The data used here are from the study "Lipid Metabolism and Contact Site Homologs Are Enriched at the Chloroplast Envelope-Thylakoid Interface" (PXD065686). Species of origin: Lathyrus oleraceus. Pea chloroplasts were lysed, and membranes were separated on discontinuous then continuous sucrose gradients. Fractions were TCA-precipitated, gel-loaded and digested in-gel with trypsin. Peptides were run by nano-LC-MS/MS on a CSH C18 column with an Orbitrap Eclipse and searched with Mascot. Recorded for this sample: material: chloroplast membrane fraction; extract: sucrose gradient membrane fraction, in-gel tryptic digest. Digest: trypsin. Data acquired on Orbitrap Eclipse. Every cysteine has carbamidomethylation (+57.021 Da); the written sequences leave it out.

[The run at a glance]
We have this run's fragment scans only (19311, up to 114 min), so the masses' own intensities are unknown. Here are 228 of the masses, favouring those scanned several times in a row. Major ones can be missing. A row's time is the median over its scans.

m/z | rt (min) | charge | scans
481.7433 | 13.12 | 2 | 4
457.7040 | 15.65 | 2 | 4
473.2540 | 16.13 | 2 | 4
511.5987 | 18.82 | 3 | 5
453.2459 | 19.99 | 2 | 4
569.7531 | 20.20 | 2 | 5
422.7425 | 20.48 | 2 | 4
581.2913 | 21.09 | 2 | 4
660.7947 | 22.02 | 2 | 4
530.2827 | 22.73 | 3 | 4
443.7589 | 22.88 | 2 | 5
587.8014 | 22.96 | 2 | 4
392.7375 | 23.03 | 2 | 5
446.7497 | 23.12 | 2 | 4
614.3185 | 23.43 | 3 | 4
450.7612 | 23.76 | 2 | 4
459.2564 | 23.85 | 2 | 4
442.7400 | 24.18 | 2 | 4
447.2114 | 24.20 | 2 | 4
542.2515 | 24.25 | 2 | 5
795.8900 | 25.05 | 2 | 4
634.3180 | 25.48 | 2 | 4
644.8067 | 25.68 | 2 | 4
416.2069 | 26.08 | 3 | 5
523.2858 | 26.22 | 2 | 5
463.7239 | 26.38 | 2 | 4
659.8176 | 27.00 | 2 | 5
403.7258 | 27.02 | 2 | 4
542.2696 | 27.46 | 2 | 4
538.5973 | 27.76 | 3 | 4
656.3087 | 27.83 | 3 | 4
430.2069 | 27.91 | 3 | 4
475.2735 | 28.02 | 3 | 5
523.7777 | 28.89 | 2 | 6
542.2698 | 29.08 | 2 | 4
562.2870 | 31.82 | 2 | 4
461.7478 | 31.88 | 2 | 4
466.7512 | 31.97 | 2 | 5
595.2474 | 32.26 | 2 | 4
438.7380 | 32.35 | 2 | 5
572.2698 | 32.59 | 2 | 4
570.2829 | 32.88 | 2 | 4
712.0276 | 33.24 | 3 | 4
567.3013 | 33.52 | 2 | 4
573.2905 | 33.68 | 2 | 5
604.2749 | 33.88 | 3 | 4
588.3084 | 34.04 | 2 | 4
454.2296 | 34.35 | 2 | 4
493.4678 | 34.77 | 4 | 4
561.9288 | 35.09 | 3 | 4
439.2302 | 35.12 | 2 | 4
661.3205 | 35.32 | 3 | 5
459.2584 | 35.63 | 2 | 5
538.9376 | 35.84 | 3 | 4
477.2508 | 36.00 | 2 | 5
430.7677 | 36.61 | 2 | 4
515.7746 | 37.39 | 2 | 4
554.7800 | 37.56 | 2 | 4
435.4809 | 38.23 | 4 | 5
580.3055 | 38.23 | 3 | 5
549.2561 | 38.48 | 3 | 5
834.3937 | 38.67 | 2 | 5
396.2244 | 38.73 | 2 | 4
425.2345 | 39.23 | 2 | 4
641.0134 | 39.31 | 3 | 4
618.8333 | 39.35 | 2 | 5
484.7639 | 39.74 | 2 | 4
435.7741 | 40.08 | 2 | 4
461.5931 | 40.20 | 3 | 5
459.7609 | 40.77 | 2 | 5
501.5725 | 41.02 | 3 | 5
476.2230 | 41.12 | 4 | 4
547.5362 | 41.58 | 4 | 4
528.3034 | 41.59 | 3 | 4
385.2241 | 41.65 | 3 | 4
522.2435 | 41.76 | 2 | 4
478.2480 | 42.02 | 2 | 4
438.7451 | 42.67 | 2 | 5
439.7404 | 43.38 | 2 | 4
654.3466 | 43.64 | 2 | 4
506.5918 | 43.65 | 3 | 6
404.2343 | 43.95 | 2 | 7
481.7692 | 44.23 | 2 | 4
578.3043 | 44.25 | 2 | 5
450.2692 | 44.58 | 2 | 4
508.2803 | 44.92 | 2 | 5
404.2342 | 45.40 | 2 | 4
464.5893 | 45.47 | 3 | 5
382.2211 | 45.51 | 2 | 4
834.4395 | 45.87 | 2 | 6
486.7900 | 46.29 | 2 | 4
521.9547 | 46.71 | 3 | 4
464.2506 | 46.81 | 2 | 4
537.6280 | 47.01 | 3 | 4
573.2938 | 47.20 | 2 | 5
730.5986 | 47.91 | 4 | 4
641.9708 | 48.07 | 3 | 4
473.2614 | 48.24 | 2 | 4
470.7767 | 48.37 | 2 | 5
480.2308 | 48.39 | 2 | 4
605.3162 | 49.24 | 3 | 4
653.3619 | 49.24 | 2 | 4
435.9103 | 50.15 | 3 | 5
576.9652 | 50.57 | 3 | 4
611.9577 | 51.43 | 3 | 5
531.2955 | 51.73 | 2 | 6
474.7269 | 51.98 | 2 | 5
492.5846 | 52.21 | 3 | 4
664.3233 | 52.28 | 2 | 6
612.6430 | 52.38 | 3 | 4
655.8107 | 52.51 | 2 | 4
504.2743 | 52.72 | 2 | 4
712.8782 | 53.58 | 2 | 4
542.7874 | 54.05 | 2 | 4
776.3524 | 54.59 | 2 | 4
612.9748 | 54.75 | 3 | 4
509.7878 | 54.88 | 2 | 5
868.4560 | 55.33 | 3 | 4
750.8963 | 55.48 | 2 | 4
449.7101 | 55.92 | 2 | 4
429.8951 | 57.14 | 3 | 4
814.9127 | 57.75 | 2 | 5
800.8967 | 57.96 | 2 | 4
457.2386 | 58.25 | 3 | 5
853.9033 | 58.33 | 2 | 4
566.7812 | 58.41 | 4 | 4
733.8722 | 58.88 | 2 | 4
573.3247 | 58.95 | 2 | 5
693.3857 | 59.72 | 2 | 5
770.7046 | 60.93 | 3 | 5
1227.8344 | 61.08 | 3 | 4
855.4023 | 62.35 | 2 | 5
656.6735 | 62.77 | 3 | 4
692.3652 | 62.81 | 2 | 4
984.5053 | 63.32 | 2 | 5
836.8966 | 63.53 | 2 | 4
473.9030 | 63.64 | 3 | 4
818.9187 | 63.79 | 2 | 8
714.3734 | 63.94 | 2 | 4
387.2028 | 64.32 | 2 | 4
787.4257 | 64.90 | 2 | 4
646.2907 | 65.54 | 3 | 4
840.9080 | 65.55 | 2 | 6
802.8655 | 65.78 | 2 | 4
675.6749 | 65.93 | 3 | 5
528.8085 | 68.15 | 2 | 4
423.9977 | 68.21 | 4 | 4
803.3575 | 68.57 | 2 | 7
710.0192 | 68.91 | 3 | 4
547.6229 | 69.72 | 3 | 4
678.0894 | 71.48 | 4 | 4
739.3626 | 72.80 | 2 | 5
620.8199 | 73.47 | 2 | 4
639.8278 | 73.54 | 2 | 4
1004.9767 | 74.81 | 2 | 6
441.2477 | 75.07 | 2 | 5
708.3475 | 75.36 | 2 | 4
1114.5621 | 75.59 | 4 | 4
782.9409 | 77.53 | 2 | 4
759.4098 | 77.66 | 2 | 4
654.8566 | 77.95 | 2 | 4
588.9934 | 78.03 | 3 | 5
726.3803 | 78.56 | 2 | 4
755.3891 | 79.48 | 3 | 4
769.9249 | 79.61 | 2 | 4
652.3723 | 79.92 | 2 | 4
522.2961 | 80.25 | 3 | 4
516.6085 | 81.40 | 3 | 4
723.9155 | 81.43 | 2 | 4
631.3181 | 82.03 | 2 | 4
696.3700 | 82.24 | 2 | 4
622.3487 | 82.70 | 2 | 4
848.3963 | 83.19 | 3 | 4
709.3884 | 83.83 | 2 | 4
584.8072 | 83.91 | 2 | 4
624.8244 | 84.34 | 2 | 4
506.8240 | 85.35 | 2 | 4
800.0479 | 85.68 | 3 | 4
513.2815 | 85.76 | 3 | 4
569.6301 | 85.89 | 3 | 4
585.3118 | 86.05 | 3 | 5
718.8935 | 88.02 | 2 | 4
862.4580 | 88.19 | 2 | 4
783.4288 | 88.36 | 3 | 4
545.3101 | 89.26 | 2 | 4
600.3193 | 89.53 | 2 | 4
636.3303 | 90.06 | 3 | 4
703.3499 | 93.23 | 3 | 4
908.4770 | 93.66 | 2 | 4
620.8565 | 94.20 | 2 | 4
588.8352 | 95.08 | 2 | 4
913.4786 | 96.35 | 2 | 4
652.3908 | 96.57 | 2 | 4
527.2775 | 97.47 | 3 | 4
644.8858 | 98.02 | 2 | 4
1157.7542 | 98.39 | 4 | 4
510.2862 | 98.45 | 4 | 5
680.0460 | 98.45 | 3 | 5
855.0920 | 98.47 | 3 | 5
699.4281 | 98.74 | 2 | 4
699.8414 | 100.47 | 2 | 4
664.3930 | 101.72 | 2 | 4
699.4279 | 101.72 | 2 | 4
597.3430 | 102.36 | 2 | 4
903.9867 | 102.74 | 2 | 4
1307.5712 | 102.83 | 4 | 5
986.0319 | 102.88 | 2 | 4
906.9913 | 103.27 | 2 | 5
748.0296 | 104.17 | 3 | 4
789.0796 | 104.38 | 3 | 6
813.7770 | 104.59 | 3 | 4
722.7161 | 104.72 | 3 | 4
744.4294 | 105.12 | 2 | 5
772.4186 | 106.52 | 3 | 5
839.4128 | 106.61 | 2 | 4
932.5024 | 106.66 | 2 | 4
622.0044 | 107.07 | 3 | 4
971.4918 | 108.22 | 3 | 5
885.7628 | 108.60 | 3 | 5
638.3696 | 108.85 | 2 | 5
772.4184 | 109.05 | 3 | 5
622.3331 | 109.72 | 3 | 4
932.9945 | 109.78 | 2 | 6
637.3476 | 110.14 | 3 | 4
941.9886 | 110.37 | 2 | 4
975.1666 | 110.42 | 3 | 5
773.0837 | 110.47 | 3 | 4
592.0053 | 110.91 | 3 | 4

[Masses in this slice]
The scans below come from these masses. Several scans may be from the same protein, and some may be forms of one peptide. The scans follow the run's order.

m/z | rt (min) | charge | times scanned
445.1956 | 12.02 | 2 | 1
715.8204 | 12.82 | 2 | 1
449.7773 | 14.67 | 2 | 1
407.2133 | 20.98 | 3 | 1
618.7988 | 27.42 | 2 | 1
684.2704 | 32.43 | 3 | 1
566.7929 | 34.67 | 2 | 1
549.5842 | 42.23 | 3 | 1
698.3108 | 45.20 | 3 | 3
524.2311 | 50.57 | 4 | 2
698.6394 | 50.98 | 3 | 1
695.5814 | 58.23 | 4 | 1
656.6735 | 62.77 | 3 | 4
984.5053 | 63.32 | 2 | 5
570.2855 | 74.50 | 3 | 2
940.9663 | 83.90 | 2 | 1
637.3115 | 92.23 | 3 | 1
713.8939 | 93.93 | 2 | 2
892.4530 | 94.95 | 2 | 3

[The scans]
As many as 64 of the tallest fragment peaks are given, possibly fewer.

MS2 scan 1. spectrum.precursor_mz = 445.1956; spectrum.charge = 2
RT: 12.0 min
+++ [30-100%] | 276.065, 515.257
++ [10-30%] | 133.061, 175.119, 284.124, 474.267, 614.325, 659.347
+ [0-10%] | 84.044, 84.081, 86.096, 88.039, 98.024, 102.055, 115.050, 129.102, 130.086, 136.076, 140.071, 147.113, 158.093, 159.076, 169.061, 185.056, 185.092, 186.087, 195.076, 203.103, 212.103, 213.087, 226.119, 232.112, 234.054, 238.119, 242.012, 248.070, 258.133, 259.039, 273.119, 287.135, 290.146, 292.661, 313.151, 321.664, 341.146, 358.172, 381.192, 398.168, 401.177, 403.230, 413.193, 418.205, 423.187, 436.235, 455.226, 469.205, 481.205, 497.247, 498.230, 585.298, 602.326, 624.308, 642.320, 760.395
Call: DCVPQDR
Est. probability: 99%
Marked peaks:
m/z 84.044: imm. Q-NH3
m/z 88.039: a1
m/z 158.093: y1-NH3
m/z 175.119: y1
m/z 226.119: PQ internal
m/z 248.070: a2
m/z 258.133: y4²⁺
m/z 273.119: y2-NH3
m/z 276.065: b2
m/z 290.146: y2
m/z 341.146: PQD internal
m/z 401.177: y3-NH3
m/z 418.205: y3
m/z 497.247: y4-H2O
m/z 498.230: y4-NH3
m/z 515.257: y4
m/z 614.325: y5

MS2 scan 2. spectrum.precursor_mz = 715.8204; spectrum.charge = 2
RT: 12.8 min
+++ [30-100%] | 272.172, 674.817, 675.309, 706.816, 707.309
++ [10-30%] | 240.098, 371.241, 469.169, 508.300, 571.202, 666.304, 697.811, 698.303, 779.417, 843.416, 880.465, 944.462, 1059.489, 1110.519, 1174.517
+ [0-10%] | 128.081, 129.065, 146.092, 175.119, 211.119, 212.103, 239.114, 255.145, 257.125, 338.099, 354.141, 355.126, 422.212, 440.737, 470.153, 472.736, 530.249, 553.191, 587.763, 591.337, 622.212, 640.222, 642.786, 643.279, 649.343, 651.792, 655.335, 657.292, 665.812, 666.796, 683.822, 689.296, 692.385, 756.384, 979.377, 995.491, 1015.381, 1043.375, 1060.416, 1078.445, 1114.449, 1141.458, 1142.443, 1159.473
Call: QQDDTSTM[+15.9949]HVPR
Est. probability: 99%
Marked peaks:
m/z 175.119: y1
m/z 239.114: b2-H2O
m/z 240.098: b2-NH3
m/z 255.145: y2-NH3
m/z 257.125: b2
m/z 272.172: y2
m/z 354.141: b3-H2O
m/z 355.126: b3-NH3
m/z 371.241: y3
m/z 422.212: y7²⁺
m/z 440.737: y8-CH4SO²⁺
m/z 469.169: b4-H2O
m/z 470.153: b4-NH3
m/z 472.736: y8²⁺
m/z 508.300: y4
m/z 530.249: y9²⁺
m/z 571.202: b5-NH3
m/z 587.763: y10²⁺
m/z 591.337: y5-CH4SO
m/z 642.786: y11-H2O²⁺
m/z 643.279: y11-NH3²⁺
m/z 651.792: y11²⁺
m/z 655.335: y5
m/z 683.822: prec-CH4SO²⁺
m/z 692.385: y6-CH4SO
m/z 706.816: prec-H2O²⁺
m/z 707.309: prec-NH3²⁺
m/z 756.384: y6
m/z 779.417: y7-CH4SO
m/z 843.416: y7
m/z 880.465: y8-CH4SO
m/z 944.462: y8
m/z 995.491: y9-CH4SO
m/z 1043.375: b9-NH3
m/z 1059.489: y9
m/z 1110.519: y10-CH4SO
m/z 1141.458: b10-H2O
m/z 1142.443: b10-NH3
m/z 1159.473: b10
m/z 1174.517: y10

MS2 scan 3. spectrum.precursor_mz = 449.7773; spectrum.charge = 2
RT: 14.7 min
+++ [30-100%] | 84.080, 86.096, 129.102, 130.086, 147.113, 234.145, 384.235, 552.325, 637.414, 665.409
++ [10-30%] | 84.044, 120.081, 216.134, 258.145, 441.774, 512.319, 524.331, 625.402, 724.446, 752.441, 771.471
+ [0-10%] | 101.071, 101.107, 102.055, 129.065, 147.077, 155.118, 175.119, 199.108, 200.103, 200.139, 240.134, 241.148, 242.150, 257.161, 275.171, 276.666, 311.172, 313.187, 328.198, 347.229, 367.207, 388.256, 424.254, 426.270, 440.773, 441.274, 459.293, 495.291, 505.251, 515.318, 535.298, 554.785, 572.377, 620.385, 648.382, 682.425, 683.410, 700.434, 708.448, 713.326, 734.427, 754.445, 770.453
Call: RLNPAISK
Est. probability: 99%
Marked peaks:
m/z 84.080: imm. K-NH3
m/z 86.096: imm. L/I
m/z 101.107: imm. K
m/z 129.102: y1-H2O
m/z 130.086: y1-NH3
m/z 147.113: y1
m/z 216.134: y2-H2O
m/z 234.145: y2
m/z 241.148: b4²⁺
m/z 276.666: b5²⁺
m/z 347.229: y3
m/z 367.207: b3-NH3
m/z 384.235: b3
m/z 440.773: prec-H2O²⁺
m/z 515.318: y5
m/z 524.331: a5
m/z 535.298: b5-NH3
m/z 552.325: b5
m/z 637.414: a6
m/z 648.382: b6-NH3
m/z 665.409: b6
m/z 724.446: a7
m/z 734.427: b7-H2O
m/z 752.441: b7
Apparently also in the isolation window: KAQLALQK [z=2] - b2 200.139, y2 275.171, b3 328.198, y3 388.256, y4 459.293, b5 512.319, y5 572.377, b6 625.402, y6 700.434, y7 771.471

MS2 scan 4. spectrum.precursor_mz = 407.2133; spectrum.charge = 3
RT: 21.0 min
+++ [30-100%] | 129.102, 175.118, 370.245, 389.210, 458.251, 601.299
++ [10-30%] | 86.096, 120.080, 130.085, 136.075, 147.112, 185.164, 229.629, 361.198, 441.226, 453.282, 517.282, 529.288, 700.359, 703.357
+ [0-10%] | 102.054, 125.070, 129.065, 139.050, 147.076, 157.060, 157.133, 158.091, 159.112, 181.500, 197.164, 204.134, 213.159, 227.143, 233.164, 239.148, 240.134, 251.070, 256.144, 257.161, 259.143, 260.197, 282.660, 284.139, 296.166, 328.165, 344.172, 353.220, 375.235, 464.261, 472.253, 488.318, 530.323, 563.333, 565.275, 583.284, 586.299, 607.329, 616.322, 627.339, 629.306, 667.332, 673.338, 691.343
Call: KQLM[+15.9949]SSAPWR
Est. probability: 99%
Marked peaks:
m/z 86.096: imm. L/I
m/z 120.080: b2-H2O²⁺
m/z 158.091: y1-NH3
m/z 175.118: y1
m/z 229.629: y3²⁺
m/z 239.148: b2-H2O
m/z 240.134: b2-NH3
m/z 256.144: PW-CO internal
m/z 257.161: b2
m/z 259.143: b4²⁺
m/z 284.139: PW internal
m/z 344.172: y2-NH3
m/z 353.220: b3-NH3
m/z 361.198: y2
m/z 370.245: b3
m/z 441.226: y3-NH3
m/z 453.282: b4-CH4SO
m/z 458.251: y3
m/z 517.282: b4
m/z 529.288: y4
m/z 586.299: b5-H2O
m/z 616.322: y5
m/z 673.338: b6-H2O
m/z 691.343: b6
m/z 703.357: y6

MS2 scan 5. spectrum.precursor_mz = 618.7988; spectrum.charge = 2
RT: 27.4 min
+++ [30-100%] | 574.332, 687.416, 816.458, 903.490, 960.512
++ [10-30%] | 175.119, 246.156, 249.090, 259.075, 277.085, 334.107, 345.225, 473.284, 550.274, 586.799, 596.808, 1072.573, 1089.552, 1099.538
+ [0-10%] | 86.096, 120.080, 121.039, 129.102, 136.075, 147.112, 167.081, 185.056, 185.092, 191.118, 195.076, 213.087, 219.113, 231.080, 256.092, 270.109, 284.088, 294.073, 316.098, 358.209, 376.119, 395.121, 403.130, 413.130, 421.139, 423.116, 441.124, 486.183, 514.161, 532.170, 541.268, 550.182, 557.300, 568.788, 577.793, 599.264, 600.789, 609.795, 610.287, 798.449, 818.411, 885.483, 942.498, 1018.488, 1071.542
Call: M[+15.9949]EGSEITQVAR
Est. probability: 99%
Marked peaks:
m/z 86.096: imm. L/I
m/z 175.119: y1
m/z 213.087: b2-CH4SO
m/z 246.156: y2
m/z 249.090: a2
m/z 259.075: b2-H2O
m/z 270.109: b3-CH4SO
m/z 277.085: b2
m/z 316.098: b3-H2O
m/z 334.107: b3
m/z 345.225: y3
m/z 403.130: b4-H2O
m/z 421.139: b4
m/z 473.284: y4
m/z 486.183: b5-CH4SO
m/z 532.170: b5-H2O
m/z 550.182: b5
m/z 557.300: y5-NH3
m/z 574.332: y5
m/z 586.799: prec-CH4SO²⁺
m/z 599.264: b6-CH4SO
m/z 609.795: prec-H2O²⁺
m/z 610.287: prec-NH3²⁺
m/z 687.416: y6
m/z 798.449: y7-H2O
m/z 816.458: y7
m/z 885.483: y8-H2O
m/z 903.490: y8
m/z 942.498: y9-H2O
m/z 960.512: y9
m/z 1071.542: y10-H2O
m/z 1089.552: y10

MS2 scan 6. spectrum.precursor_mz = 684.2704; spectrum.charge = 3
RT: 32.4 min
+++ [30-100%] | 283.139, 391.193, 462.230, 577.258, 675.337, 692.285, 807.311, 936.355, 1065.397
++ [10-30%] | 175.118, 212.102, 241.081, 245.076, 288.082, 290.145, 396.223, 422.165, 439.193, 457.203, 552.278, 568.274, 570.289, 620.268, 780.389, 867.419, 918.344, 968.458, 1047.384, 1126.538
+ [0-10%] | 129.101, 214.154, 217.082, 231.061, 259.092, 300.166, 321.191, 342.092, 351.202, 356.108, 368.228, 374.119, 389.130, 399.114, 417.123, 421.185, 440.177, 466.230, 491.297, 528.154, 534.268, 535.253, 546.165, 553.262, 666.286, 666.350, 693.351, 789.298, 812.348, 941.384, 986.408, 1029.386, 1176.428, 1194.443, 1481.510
Call: SSPNALGDDEEEDDDATDR
Est. probability: 99%
Marked peaks:
m/z 175.118: y1
m/z 212.102: PN internal
m/z 217.082: TD internal
m/z 231.061: DD internal
m/z 241.081: EE-H2O internal
m/z 245.076: DE internal
m/z 259.092: EE internal
m/z 283.139: PNA internal
m/z 288.082: GDD internal
m/z 290.145: y2
m/z 356.108: DEE-H2O internal
m/z 374.119: DEE internal
m/z 391.193: y3
m/z 396.223: PNAL internal
m/z 417.123: GDDE internal
m/z 439.193: b5-H2O
m/z 440.177: b5-NH3
m/z 457.203: b5
m/z 462.230: y4
m/z 552.278: b6-H2O
m/z 553.262: b6-NH3
m/z 568.274: PNALGD internal
m/z 570.289: b6
m/z 577.258: y5
m/z 692.285: y6
m/z 789.298: y7-H2O
m/z 807.311: y7
m/z 918.344: y8-H2O
m/z 936.355: y8
m/z 986.408: b10
m/z 1047.384: y9-H2O
m/z 1065.397: y9
m/z 1176.428: y10-H2O
m/z 1194.443: y10
m/z 1481.510: y13

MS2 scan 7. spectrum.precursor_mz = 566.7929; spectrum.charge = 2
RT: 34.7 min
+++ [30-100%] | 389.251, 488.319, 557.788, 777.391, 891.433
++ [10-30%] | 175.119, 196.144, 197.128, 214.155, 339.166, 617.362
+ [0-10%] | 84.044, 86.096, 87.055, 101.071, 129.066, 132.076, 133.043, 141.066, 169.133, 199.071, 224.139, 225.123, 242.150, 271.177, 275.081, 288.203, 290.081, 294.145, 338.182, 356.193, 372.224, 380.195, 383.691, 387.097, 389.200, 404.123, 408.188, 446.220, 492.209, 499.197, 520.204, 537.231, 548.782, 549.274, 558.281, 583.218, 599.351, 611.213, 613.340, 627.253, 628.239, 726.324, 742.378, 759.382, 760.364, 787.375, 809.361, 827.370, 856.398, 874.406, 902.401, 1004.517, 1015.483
Call: QLNCEVTIR
Est. probability: 99%
Marked peaks:
m/z 84.044: imm. E-H2O
m/z 86.096: imm. L/I
m/z 87.055: imm. N
m/z 101.071: a1
m/z 133.043: imm. C(cam)
m/z 175.119: y1
m/z 214.155: a2
m/z 224.139: b2-H2O
m/z 225.123: b2-NH3
m/z 242.150: b2
m/z 271.177: y2-NH3
m/z 275.081: NC internal
m/z 288.203: y2
m/z 290.081: CE internal
m/z 338.182: b3-H2O
m/z 339.166: b3-NH3
m/z 356.193: b3
m/z 372.224: y3-NH3
m/z 380.195: y6-H2O²⁺
m/z 389.200: y6²⁺
m/z 389.251: y3
m/z 404.123: NCE internal
m/z 446.220: y7²⁺
m/z 488.319: y4
m/z 499.197: b4-NH3
m/z 557.788: prec-H2O²⁺
m/z 558.281: prec-NH3²⁺
m/z 599.351: y5-H2O
m/z 617.362: y5
m/z 627.253: b5-H2O
m/z 628.239: b5-NH3
m/z 726.324: b6-H2O
m/z 759.382: y6-H2O
m/z 760.364: y6-NH3
m/z 777.391: y6
m/z 827.370: b7-H2O
m/z 874.406: y7-NH3
m/z 891.433: y7
m/z 1004.517: y8

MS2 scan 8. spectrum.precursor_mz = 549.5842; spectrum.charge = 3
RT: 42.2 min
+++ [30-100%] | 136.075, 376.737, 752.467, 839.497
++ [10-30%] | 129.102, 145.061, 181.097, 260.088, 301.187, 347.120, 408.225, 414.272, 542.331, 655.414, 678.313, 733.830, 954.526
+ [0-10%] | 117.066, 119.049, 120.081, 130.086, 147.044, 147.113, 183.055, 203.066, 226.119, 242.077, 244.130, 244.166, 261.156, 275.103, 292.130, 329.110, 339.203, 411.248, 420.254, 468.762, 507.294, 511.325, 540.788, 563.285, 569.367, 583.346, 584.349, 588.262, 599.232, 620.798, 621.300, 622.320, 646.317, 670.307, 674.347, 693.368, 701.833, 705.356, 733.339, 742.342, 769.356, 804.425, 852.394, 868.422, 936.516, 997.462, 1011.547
Call: no peptide assigned
Some peaks fit a peptide that may have been co-isolated: YQNDKEVM[+15.9949]DVFNK [z=3] - y1 147.113, y2 261.156, b2 292.130, y3 408.225, y4 507.294, y5 622.320, y6 769.356, y7 868.422, y8 997.462

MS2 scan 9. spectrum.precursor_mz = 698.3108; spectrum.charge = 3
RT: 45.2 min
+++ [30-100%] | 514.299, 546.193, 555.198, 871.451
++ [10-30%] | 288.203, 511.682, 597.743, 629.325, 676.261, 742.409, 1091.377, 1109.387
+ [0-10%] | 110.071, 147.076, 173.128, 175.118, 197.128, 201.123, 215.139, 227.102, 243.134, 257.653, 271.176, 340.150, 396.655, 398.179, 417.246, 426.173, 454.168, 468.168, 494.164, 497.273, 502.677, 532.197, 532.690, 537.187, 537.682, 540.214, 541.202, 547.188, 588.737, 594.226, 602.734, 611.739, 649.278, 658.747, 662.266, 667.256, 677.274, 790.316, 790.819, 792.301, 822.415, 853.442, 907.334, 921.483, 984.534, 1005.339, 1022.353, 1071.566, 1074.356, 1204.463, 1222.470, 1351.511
Call: SSNHNHDDDSIEIDPELR
Est. probability: 99%
Marked peaks:
m/z 110.071: imm. H
m/z 147.076: a2
m/z 173.128: SI-CO internal
m/z 175.118: y1
m/z 201.123: SI internal
m/z 215.139: IE-CO internal
m/z 227.102: PE internal
m/z 243.134: IE internal
m/z 257.653: y4²⁺
m/z 271.176: y2-NH3
m/z 288.203: y2
m/z 396.655: b7²⁺
m/z 398.179: a4
m/z 417.246: y3
m/z 426.173: b4
m/z 454.168: b8²⁺
m/z 497.273: y4-NH3
m/z 502.677: b9-H2O²⁺
m/z 511.682: b9²⁺
m/z 514.299: y4
m/z 540.214: b5
m/z 546.193: b10-H2O²⁺
m/z 555.198: b10²⁺
m/z 602.734: b11-H2O²⁺
m/z 611.739: b11²⁺
m/z 629.325: y5
m/z 649.278: a6
m/z 667.256: b12-H2O²⁺
m/z 676.261: b12²⁺
m/z 677.274: b6
m/z 742.409: y6
m/z 790.316: b14²⁺
m/z 790.819: b14²⁺ isotope
m/z 792.301: b7
m/z 853.442: y7-H2O
m/z 871.451: y7
m/z 907.334: b8
m/z 984.534: y8
m/z 1022.353: b9
m/z 1071.566: y9
m/z 1091.377: b10-H2O
m/z 1109.387: b10
m/z 1204.463: b11-H2O
m/z 1222.470: b11
m/z 1351.511: b12

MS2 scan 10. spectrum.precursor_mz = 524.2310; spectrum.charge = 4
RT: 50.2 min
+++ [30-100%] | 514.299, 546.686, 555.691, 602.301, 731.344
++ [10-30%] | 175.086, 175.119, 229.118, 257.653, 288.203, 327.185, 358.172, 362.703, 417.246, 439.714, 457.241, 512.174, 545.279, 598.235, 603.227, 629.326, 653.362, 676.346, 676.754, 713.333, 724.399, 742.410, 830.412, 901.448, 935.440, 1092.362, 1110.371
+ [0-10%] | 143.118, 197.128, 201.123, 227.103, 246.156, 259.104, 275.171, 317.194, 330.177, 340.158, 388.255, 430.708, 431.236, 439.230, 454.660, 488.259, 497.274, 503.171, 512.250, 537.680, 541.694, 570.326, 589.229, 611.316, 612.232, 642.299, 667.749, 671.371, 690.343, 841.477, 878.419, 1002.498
Call: SSN[+0.9840]HNHDDDSIEIDPELR
Est. probability: 45%
Runners-up: SSNHN[+0.9840]HDDDSIEIDPELR, 45%
The peaks do not settle the modification site.
Marked peaks for the first candidate:
m/z 175.119: y1
m/z 201.123: SI internal
m/z 227.103: PE internal
m/z 229.118: ID internal
m/z 257.653: y4²⁺
m/z 288.203: y2
m/z 362.703: y6-H2O²⁺
m/z 417.246: y3
m/z 454.660: b8²⁺
m/z 497.274: y4-NH3
m/z 503.171: b9-H2O²⁺
m/z 512.174: b9²⁺
m/z 514.299: y4
m/z 546.686: b10-H2O²⁺
m/z 555.691: b10²⁺
m/z 603.227: b11-H2O²⁺
m/z 611.316: y5-H2O
m/z 612.232: b11²⁺
m/z 629.326: y5
m/z 667.749: b12-H2O²⁺
m/z 676.754: b12²⁺
m/z 724.399: y6-H2O
m/z 742.410: y6
m/z 1092.362: b10-H2O
m/z 1110.371: b10

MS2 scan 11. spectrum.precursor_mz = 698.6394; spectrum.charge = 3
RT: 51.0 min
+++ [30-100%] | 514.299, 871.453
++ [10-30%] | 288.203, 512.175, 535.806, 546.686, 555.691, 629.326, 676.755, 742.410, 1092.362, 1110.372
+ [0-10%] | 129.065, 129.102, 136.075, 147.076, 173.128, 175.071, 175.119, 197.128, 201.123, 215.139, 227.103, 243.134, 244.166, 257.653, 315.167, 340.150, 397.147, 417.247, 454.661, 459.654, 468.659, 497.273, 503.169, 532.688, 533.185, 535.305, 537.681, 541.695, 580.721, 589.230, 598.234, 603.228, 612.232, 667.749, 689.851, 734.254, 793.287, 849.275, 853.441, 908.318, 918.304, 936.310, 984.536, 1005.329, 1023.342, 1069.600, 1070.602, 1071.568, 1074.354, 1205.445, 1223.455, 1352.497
Against scan 9, the neutral mass is about 0.99 Da heavier. Shared peaks include that scan's y3, y4, y4²⁺, y5, y6, y7, y8 and y9. Moved by the same mass, divided by the ion's charge: scan 9's b7 to 793.287, b7²⁺ to 397.147, b8 to 908.318, b8²⁺ to 454.661, b9 to 1023.342.
Call: SSNHN[+0.9840]HDDDSIEIDPELR
Est. probability: 50%
Runners-up: SSN[+0.9840]HNHDDDSIEIDPELR, 45%
The peaks do not settle the modification site.
Marked peaks for the first candidate:
m/z 147.076: a2
m/z 173.128: SI-CO internal
m/z 175.071: b2
m/z 175.119: y1
m/z 201.123: SI internal
m/z 215.139: IE-CO internal
m/z 227.103: PE internal
m/z 243.134: IE internal
m/z 257.653: y4²⁺
m/z 288.203: y2
m/z 315.167: y5²⁺
m/z 397.147: b7²⁺
m/z 417.247: y3
m/z 454.661: b8²⁺
m/z 497.273: y4-NH3
m/z 503.169: b9-H2O²⁺
m/z 512.175: b9²⁺
m/z 514.299: y4
m/z 546.686: b10-H2O²⁺
m/z 555.691: b10²⁺
m/z 603.228: b11-H2O²⁺
m/z 612.232: b11²⁺
m/z 629.326: y5
m/z 667.749: b12-H2O²⁺
m/z 676.755: b12²⁺
m/z 742.410: y6
m/z 793.287: b7
m/z 853.441: y7-H2O
m/z 871.453: y7
m/z 908.318: b8
m/z 984.536: y8
m/z 1005.329: b9-H2O
m/z 1023.342: b9
m/z 1071.568: y9
m/z 1092.362: b10-H2O
m/z 1110.372: b10
m/z 1205.445: b11-H2O
m/z 1223.455: b11
m/z 1352.497: b12

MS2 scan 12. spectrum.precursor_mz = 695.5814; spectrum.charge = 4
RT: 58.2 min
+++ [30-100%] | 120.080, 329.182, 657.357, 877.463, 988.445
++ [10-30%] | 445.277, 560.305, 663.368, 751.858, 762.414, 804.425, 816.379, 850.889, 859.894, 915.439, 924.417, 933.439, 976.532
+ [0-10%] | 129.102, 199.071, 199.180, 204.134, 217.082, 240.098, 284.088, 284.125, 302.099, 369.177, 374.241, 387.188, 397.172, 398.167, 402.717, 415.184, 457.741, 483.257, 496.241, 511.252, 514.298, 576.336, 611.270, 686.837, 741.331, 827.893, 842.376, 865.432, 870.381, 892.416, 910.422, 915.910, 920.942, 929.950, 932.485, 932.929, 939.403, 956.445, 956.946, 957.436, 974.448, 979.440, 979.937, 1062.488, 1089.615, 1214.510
Call: KQLM[+15.9949]SSAPWRGEDESEQFPDANLK
Est. probability: 90%
Marked peaks:
m/z 120.080: b2-H2O²⁺
m/z 129.102: y1-H2O
m/z 199.071: ES-H2O internal
m/z 217.082: ES internal
m/z 284.125: PDA internal
m/z 329.182: y6²⁺
m/z 374.241: y3
m/z 398.167: PDAN internal
m/z 402.717: y7²⁺
m/z 445.277: y4
m/z 457.741: y8-H2O²⁺
m/z 511.252: PDANL internal
m/z 560.305: y5
m/z 657.357: y6
m/z 741.331: PWRGED internal
m/z 751.858: b13²⁺
m/z 804.425: y7
m/z 816.379: b14²⁺
m/z 850.889: b15-H2O²⁺
m/z 859.894: b15²⁺
m/z 915.910: b16-NH3²⁺
m/z 924.417: b16²⁺
m/z 932.485: y8
m/z 979.440: b17-H2O²⁺
m/z 979.937: b17-NH3²⁺
m/z 988.445: b17²⁺
Apparently also in the isolation window: EGDLVDVSGTTIGK [z=2] - y2 204.134, b3 302.099, b4 415.184, y6 576.336, y7 663.368, y9 877.463, y10 976.532, y11 1089.615

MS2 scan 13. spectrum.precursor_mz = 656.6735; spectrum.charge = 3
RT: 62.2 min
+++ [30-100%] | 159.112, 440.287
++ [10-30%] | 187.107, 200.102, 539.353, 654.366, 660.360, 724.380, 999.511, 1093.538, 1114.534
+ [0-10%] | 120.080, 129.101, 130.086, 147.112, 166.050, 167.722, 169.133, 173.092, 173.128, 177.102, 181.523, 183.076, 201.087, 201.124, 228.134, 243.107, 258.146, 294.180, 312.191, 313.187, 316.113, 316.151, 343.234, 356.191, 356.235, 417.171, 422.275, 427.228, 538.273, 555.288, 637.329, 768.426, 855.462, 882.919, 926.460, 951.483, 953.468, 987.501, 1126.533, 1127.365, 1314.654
Call: AQLNQVSLDGSSNDVPPVK
Est. probability: 99%
Marked peaks:
m/z 129.101: y1-H2O
m/z 130.086: y1-NH3
m/z 147.112: y1
m/z 159.112: VS-CO internal
m/z 173.128: SL-CO internal
m/z 183.076: b2-NH3
m/z 187.107: VS internal
m/z 200.102: b2
m/z 201.124: SL internal
m/z 228.134: LN internal
m/z 243.107: NQ internal
m/z 294.180: VPP internal
m/z 313.187: b3
m/z 316.151: SLD internal
m/z 343.234: y3
m/z 356.191: QLN internal
m/z 422.275: y4-H2O
m/z 427.228: b4
m/z 440.287: y4
m/z 539.353: y5
m/z 555.288: b5
m/z 637.329: b6-NH3
m/z 654.366: b6
m/z 768.426: y7
m/z 855.462: y8
m/z 951.483: b9-H2O
m/z 999.511: y10
m/z 1114.534: y11

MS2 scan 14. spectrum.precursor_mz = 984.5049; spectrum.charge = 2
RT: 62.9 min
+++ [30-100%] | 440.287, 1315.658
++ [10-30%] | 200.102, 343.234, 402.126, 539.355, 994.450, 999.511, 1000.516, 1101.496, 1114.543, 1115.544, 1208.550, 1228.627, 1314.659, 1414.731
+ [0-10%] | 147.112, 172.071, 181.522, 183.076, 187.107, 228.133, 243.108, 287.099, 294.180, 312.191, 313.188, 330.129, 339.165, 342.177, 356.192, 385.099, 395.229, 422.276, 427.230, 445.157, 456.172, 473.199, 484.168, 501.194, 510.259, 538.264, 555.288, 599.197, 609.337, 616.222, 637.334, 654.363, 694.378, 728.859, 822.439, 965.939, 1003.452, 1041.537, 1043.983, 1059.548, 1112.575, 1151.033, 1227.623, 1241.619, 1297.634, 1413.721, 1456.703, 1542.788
Same neutral mass as scan 13, in a different charge state. The peaks in common include that scan's b5, b6, y1, y3, y4, y5, y10 and y11.
Call: AQLNQVSLDGSSNDVPPVK
Est. probability: 99%
Marked peaks:
m/z 147.112: y1
m/z 183.076: b2-NH3
m/z 187.107: VS internal
m/z 200.102: b2
m/z 228.133: LN internal
m/z 243.108: NQ internal
m/z 294.180: VPP internal
m/z 313.188: b3
m/z 342.177: NQV internal
m/z 343.234: y3
m/z 356.192: QLN internal
m/z 422.276: y4-H2O
m/z 427.230: b4
m/z 440.287: y4
m/z 538.264: b5-NH3
m/z 539.355: y5
m/z 555.288: b5
m/z 637.334: b6-NH3
m/z 654.363: b6
m/z 999.511: y10
m/z 1000.516: y10 isotope
m/z 1114.543: y11
m/z 1115.544: y11 isotope
m/z 1227.623: y12
m/z 1297.634: y13-NH3
m/z 1314.659: y13
m/z 1413.721: y14

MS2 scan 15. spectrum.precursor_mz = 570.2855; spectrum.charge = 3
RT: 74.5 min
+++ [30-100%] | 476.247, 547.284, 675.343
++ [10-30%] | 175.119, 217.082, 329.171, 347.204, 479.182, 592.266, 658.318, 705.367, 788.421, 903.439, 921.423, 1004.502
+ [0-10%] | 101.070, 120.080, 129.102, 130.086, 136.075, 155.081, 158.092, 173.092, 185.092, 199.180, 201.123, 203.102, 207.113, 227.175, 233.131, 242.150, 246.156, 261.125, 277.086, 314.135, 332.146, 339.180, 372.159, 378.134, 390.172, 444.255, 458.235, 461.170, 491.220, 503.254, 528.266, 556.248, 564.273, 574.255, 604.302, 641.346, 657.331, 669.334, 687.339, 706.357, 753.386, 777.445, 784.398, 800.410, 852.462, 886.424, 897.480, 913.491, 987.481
Call: TTEM[+15.9949]LITDLQAETAR
Est. probability: 99%
Marked peaks:
m/z 101.070: imm. Q
m/z 155.081: TA-H2O internal
m/z 158.092: y1-NH3
m/z 173.092: TA internal
m/z 175.119: y1
m/z 185.092: b2-H2O
m/z 199.180: LI-CO internal
m/z 203.102: b2
m/z 217.082: TD internal
m/z 227.175: LI internal
m/z 233.131: M[+15.9949]L-CO internal
m/z 242.150: LQ internal
m/z 246.156: y2
m/z 261.125: M[+15.9949]L internal
m/z 277.086: EM[+15.9949] internal
m/z 314.135: b3-H2O
m/z 329.171: y6-H2O²⁺
m/z 332.146: b3
m/z 347.204: y3
m/z 372.159: EM[+15.9949]L-H2O internal
m/z 378.134: TEM[+15.9949] internal
m/z 390.172: EM[+15.9949]L internal
m/z 458.235: y4-H2O
m/z 461.170: b4-H2O
m/z 476.247: y4
m/z 479.182: b4
m/z 491.220: TEM[+15.9949]L internal
m/z 503.254: EM[+15.9949]LI internal
m/z 528.266: b5-CH4SO
m/z 547.284: y5
m/z 564.273: a5
m/z 574.255: b5-H2O
m/z 592.266: b5
m/z 641.346: b6-CH4SO
m/z 657.331: y6-H2O
m/z 658.318: y6-NH3
m/z 675.343: y6
m/z 687.339: b6-H2O
m/z 788.421: y7
m/z 886.424: y8-NH3
m/z 921.423: b8
m/z 987.481: y9-NH3
m/z 1004.502: y9

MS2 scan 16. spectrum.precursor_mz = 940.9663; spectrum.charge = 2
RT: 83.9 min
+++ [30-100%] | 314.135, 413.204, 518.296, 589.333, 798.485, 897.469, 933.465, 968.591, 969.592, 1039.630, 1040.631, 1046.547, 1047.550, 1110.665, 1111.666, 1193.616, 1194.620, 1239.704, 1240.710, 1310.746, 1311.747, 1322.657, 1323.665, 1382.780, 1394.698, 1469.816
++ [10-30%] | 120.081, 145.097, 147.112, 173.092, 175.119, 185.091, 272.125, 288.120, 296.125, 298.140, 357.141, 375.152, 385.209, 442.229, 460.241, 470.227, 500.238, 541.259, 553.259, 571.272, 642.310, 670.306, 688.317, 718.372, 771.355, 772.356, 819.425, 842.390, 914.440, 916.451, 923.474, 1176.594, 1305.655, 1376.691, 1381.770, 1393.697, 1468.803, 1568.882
Call: TADSLAEFINTEAGTNVK
Est. probability: 99%
Marked peaks:
m/z 120.081: imm. F
m/z 145.097: a2
m/z 147.112: y1
m/z 173.092: b2
m/z 288.120: b3
m/z 357.141: b4-H2O
m/z 375.152: b4
m/z 470.227: b5-H2O
m/z 518.296: y5
m/z 541.259: b6-H2O
m/z 589.333: y6
m/z 670.306: b7-H2O
m/z 688.317: b7
m/z 718.372: y7
m/z 819.425: y8
m/z 933.465: y9
m/z 1046.547: y10
m/z 1047.550: y10 isotope
m/z 1176.594: y11-NH3
m/z 1193.616: y11
m/z 1322.657: y12
m/z 1393.697: y13

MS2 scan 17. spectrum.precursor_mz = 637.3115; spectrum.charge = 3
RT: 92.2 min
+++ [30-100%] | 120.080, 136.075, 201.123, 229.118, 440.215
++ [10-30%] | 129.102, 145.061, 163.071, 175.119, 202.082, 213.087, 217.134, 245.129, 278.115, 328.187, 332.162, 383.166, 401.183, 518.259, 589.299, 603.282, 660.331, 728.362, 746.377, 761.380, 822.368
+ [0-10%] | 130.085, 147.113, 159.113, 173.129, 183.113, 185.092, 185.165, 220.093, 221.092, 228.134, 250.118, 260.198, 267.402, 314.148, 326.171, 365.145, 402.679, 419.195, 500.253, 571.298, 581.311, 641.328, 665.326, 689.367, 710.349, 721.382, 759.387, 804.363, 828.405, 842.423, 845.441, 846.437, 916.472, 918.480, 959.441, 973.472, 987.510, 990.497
Call: VEVPFSSVAATPDINYGSG
Est. probability: 99%
Marked peaks:
m/z 120.080: imm. F
m/z 136.075: imm. Y
m/z 145.061: y2-H2O
m/z 163.071: y2
m/z 185.092: PD-CO internal
m/z 201.123: a2
m/z 202.082: y3-H2O
m/z 213.087: PD internal
m/z 217.134: PF-CO internal
m/z 220.093: y3
m/z 221.092: YG internal
m/z 228.134: IN internal
m/z 229.118: b2
m/z 245.129: PF internal
m/z 250.118: NY-CO internal
m/z 278.115: NY internal
m/z 314.148: PFS-H2O internal
m/z 326.171: EVP internal
m/z 328.187: b3
m/z 332.162: PFS internal
m/z 365.145: y4-H2O
m/z 419.195: PFSS internal
m/z 440.215: PDIN internal
m/z 518.259: PFSSV internal
m/z 589.299: PFSSVA internal
m/z 603.282: PDINY internal
m/z 641.328: b6-H2O
m/z 728.362: b7-H2O
m/z 746.377: b7
m/z 804.363: y8-H2O
m/z 822.368: y8
m/z 845.441: b8
m/z 916.472: b9
m/z 987.510: b10

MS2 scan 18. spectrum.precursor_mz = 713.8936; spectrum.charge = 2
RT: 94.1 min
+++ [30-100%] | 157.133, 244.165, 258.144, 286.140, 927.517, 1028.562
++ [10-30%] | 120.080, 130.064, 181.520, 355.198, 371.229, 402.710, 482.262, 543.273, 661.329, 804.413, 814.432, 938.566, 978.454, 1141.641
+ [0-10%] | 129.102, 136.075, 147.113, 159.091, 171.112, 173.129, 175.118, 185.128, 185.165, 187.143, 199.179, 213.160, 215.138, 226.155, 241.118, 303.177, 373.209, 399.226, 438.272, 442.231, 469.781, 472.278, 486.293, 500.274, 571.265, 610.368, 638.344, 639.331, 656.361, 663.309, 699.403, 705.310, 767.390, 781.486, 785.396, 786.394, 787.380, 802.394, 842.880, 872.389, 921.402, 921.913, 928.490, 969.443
Call: N[+0.9840]GLITLDNVIEPK
Est. probability: 98%
Marked peaks:
m/z 129.102: y1-H2O
m/z 147.113: y1
m/z 171.112: GL internal
m/z 185.165: VI-CO internal
m/z 187.143: IT-CO internal
m/z 213.160: VI internal
m/z 215.138: IT internal
m/z 226.155: y2-H2O
m/z 244.165: y2
m/z 258.144: a3
m/z 286.140: b3
m/z 355.198: y3-H2O
m/z 371.229: a4
m/z 373.209: y3
m/z 399.226: b4
m/z 442.231: LDNV internal
m/z 472.278: a5
m/z 482.262: b5-H2O
m/z 486.293: y4
m/z 500.274: b5
m/z 699.403: y6
m/z 814.432: y7
m/z 927.517: y8
m/z 1028.562: y9
m/z 1141.641: y10

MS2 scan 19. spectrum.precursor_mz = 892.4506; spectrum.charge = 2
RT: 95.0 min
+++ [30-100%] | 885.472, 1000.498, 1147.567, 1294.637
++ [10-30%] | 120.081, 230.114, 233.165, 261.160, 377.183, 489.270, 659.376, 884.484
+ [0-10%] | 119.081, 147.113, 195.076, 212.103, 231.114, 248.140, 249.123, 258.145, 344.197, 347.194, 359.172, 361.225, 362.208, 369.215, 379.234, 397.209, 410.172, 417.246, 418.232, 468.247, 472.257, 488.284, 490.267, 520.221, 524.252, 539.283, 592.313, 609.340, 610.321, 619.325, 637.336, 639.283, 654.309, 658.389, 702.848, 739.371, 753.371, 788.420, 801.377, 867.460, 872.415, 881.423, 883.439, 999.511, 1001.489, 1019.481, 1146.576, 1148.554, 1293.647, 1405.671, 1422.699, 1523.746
Call: IFTQFFDPEGIAAAQ[+0.9840]K
Est. probability: 98%
Marked peaks:
m/z 120.081: imm. F
m/z 147.113: y1
m/z 212.103: TQ-H2O internal
m/z 230.114: TQ internal
m/z 231.114: FT-H2O internal
m/z 233.165: a2
m/z 249.123: FT internal
m/z 258.145: y2-H2O
m/z 261.160: b2
m/z 344.197: b3-H2O
m/z 347.194: y3
m/z 359.172: FTQ-H2O internal
m/z 362.208: b3
m/z 377.183: FTQ internal
m/z 397.209: PEGI internal
m/z 410.172: FFD internal
m/z 418.232: y4
m/z 468.247: PEGIA internal
m/z 472.257: b4-H2O
m/z 489.270: y5
m/z 490.267: b4
m/z 524.252: FTQF internal
m/z 539.283: PEGIAA internal
m/z 609.340: a5
m/z 619.325: b5-H2O
m/z 637.336: b5
m/z 659.376: y7
m/z 702.848: y13-H2O²⁺
m/z 753.371: y14-H2O²⁺
m/z 788.420: y8
m/z 867.460: y9-H2O
m/z 881.423: b7-H2O
m/z 883.439: prec-H2O²⁺
m/z 885.472: y9
m/z 1000.498: y10
m/z 1147.567: y11
m/z 1294.637: y12
m/z 1405.671: y13-NH3
m/z 1422.699: y13
m/z 1523.746: y14

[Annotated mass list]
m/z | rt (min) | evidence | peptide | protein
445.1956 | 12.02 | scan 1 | DCVPQDR | Uncharacterized protein (A0A9D4WK44)
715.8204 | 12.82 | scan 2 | QQDDTSTM[+15.9949]HVPR | Uncharacterized protein (A0A9D4VXI3)
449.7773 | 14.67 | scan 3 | RLNPAISK | DUF220 domain-containing protein (A0A9D4XIY8)
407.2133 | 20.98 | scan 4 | KQLM[+15.9949]SSAPWR | Uncharacterized protein (A0A9D4VXI3)
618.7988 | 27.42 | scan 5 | M[+15.9949]EGSEITQVAR | NAD(P)-binding domain-containing protein (A0A9D4X7J3)
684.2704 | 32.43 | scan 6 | SSPNALGDDEEEDDDATDR | Plastid division protein PDV2 (A0A9D4VVP6)
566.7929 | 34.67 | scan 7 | QLNCEVTIR | Biotin carboxyl carrier protein of acetyl-CoA carboxylase (A0A9D5AZX0)
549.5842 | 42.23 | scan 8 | unassigned | -
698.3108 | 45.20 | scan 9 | SSNHNHDDDSIEIDPELR | Uncharacterized protein (A0A9D4VXI3)
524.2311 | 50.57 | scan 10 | SSN[+0.9840]HNHDDDSIEIDPELR (site uncertain) | Uncharacterized protein (A0A9D4VXI3)
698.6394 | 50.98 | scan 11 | SSNHN[+0.9840]HDDDSIEIDPELR (site uncertain) | Uncharacterized protein (A0A9D4VXI3)
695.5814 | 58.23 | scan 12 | KQLM[+15.9949]SSAPWRGEDESEQFPDANLK | Uncharacterized protein (A0A9D4VXI3)
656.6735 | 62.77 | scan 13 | AQLNQVSLDGSSNDVPPVK | Biotin carboxyl carrier protein of acetyl-CoA carboxylase (A0A9D5AZX0)
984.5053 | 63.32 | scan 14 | AQLNQVSLDGSSNDVPPVK | Biotin carboxyl carrier protein of acetyl-CoA carboxylase (A0A9D5AZX0)
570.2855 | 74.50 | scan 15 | TTEM[+15.9949]LITDLQAETAR | DUF220 domain-containing protein (A0A9D4XIY8)
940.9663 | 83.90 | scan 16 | TADSLAEFINTEAGTNVK | protein disulfide-isomerase (A0A9D4WBQ9)
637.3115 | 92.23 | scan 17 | VEVPFSSVAATPDINYGSG | Plastid division protein PDV2 (A0A9D4VVP6)
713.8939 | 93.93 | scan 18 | N[+0.9840]GLITLDNVIEPK | Plastid division protein PDV2 (A0A9D4VVP6)
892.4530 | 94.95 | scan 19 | IFTQFFDPEGIAAAQ[+0.9840]K | Uncharacterized protein (A0A9D4VXI3)

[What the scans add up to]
- Scans 2, 4, 9, 10, 11, 12 and 19: 5 peptides of Uncharacterized protein (KIW84_076220, A0A9D4VXI3). These scans cover residues 7-30, 34-45, 48-65 and 106-121 of its 135 residues.
- Scans 3 and 15: 2 peptides of DUF220 domain-containing protein (KIW84_043673, A0A9D4XIY8). These scans cover residues 25-32 and 271-285 of its 337 residues.
- Scans 6, 17 and 18: 3 peptides of Plastid division protein PDV2 (KIW84_075564, A0A9D4VVP6). These scans cover residues 30-48, 155-167 and 267-285 of its 285 residues.
- Scans 7, 13 and 14: 2 peptides of Biotin carboxyl carrier protein of acetyl-CoA carboxylase (KIW84_033407, A0A9D5AZX0). These scans cover residues 60-78 and 130-138 of its 273 residues.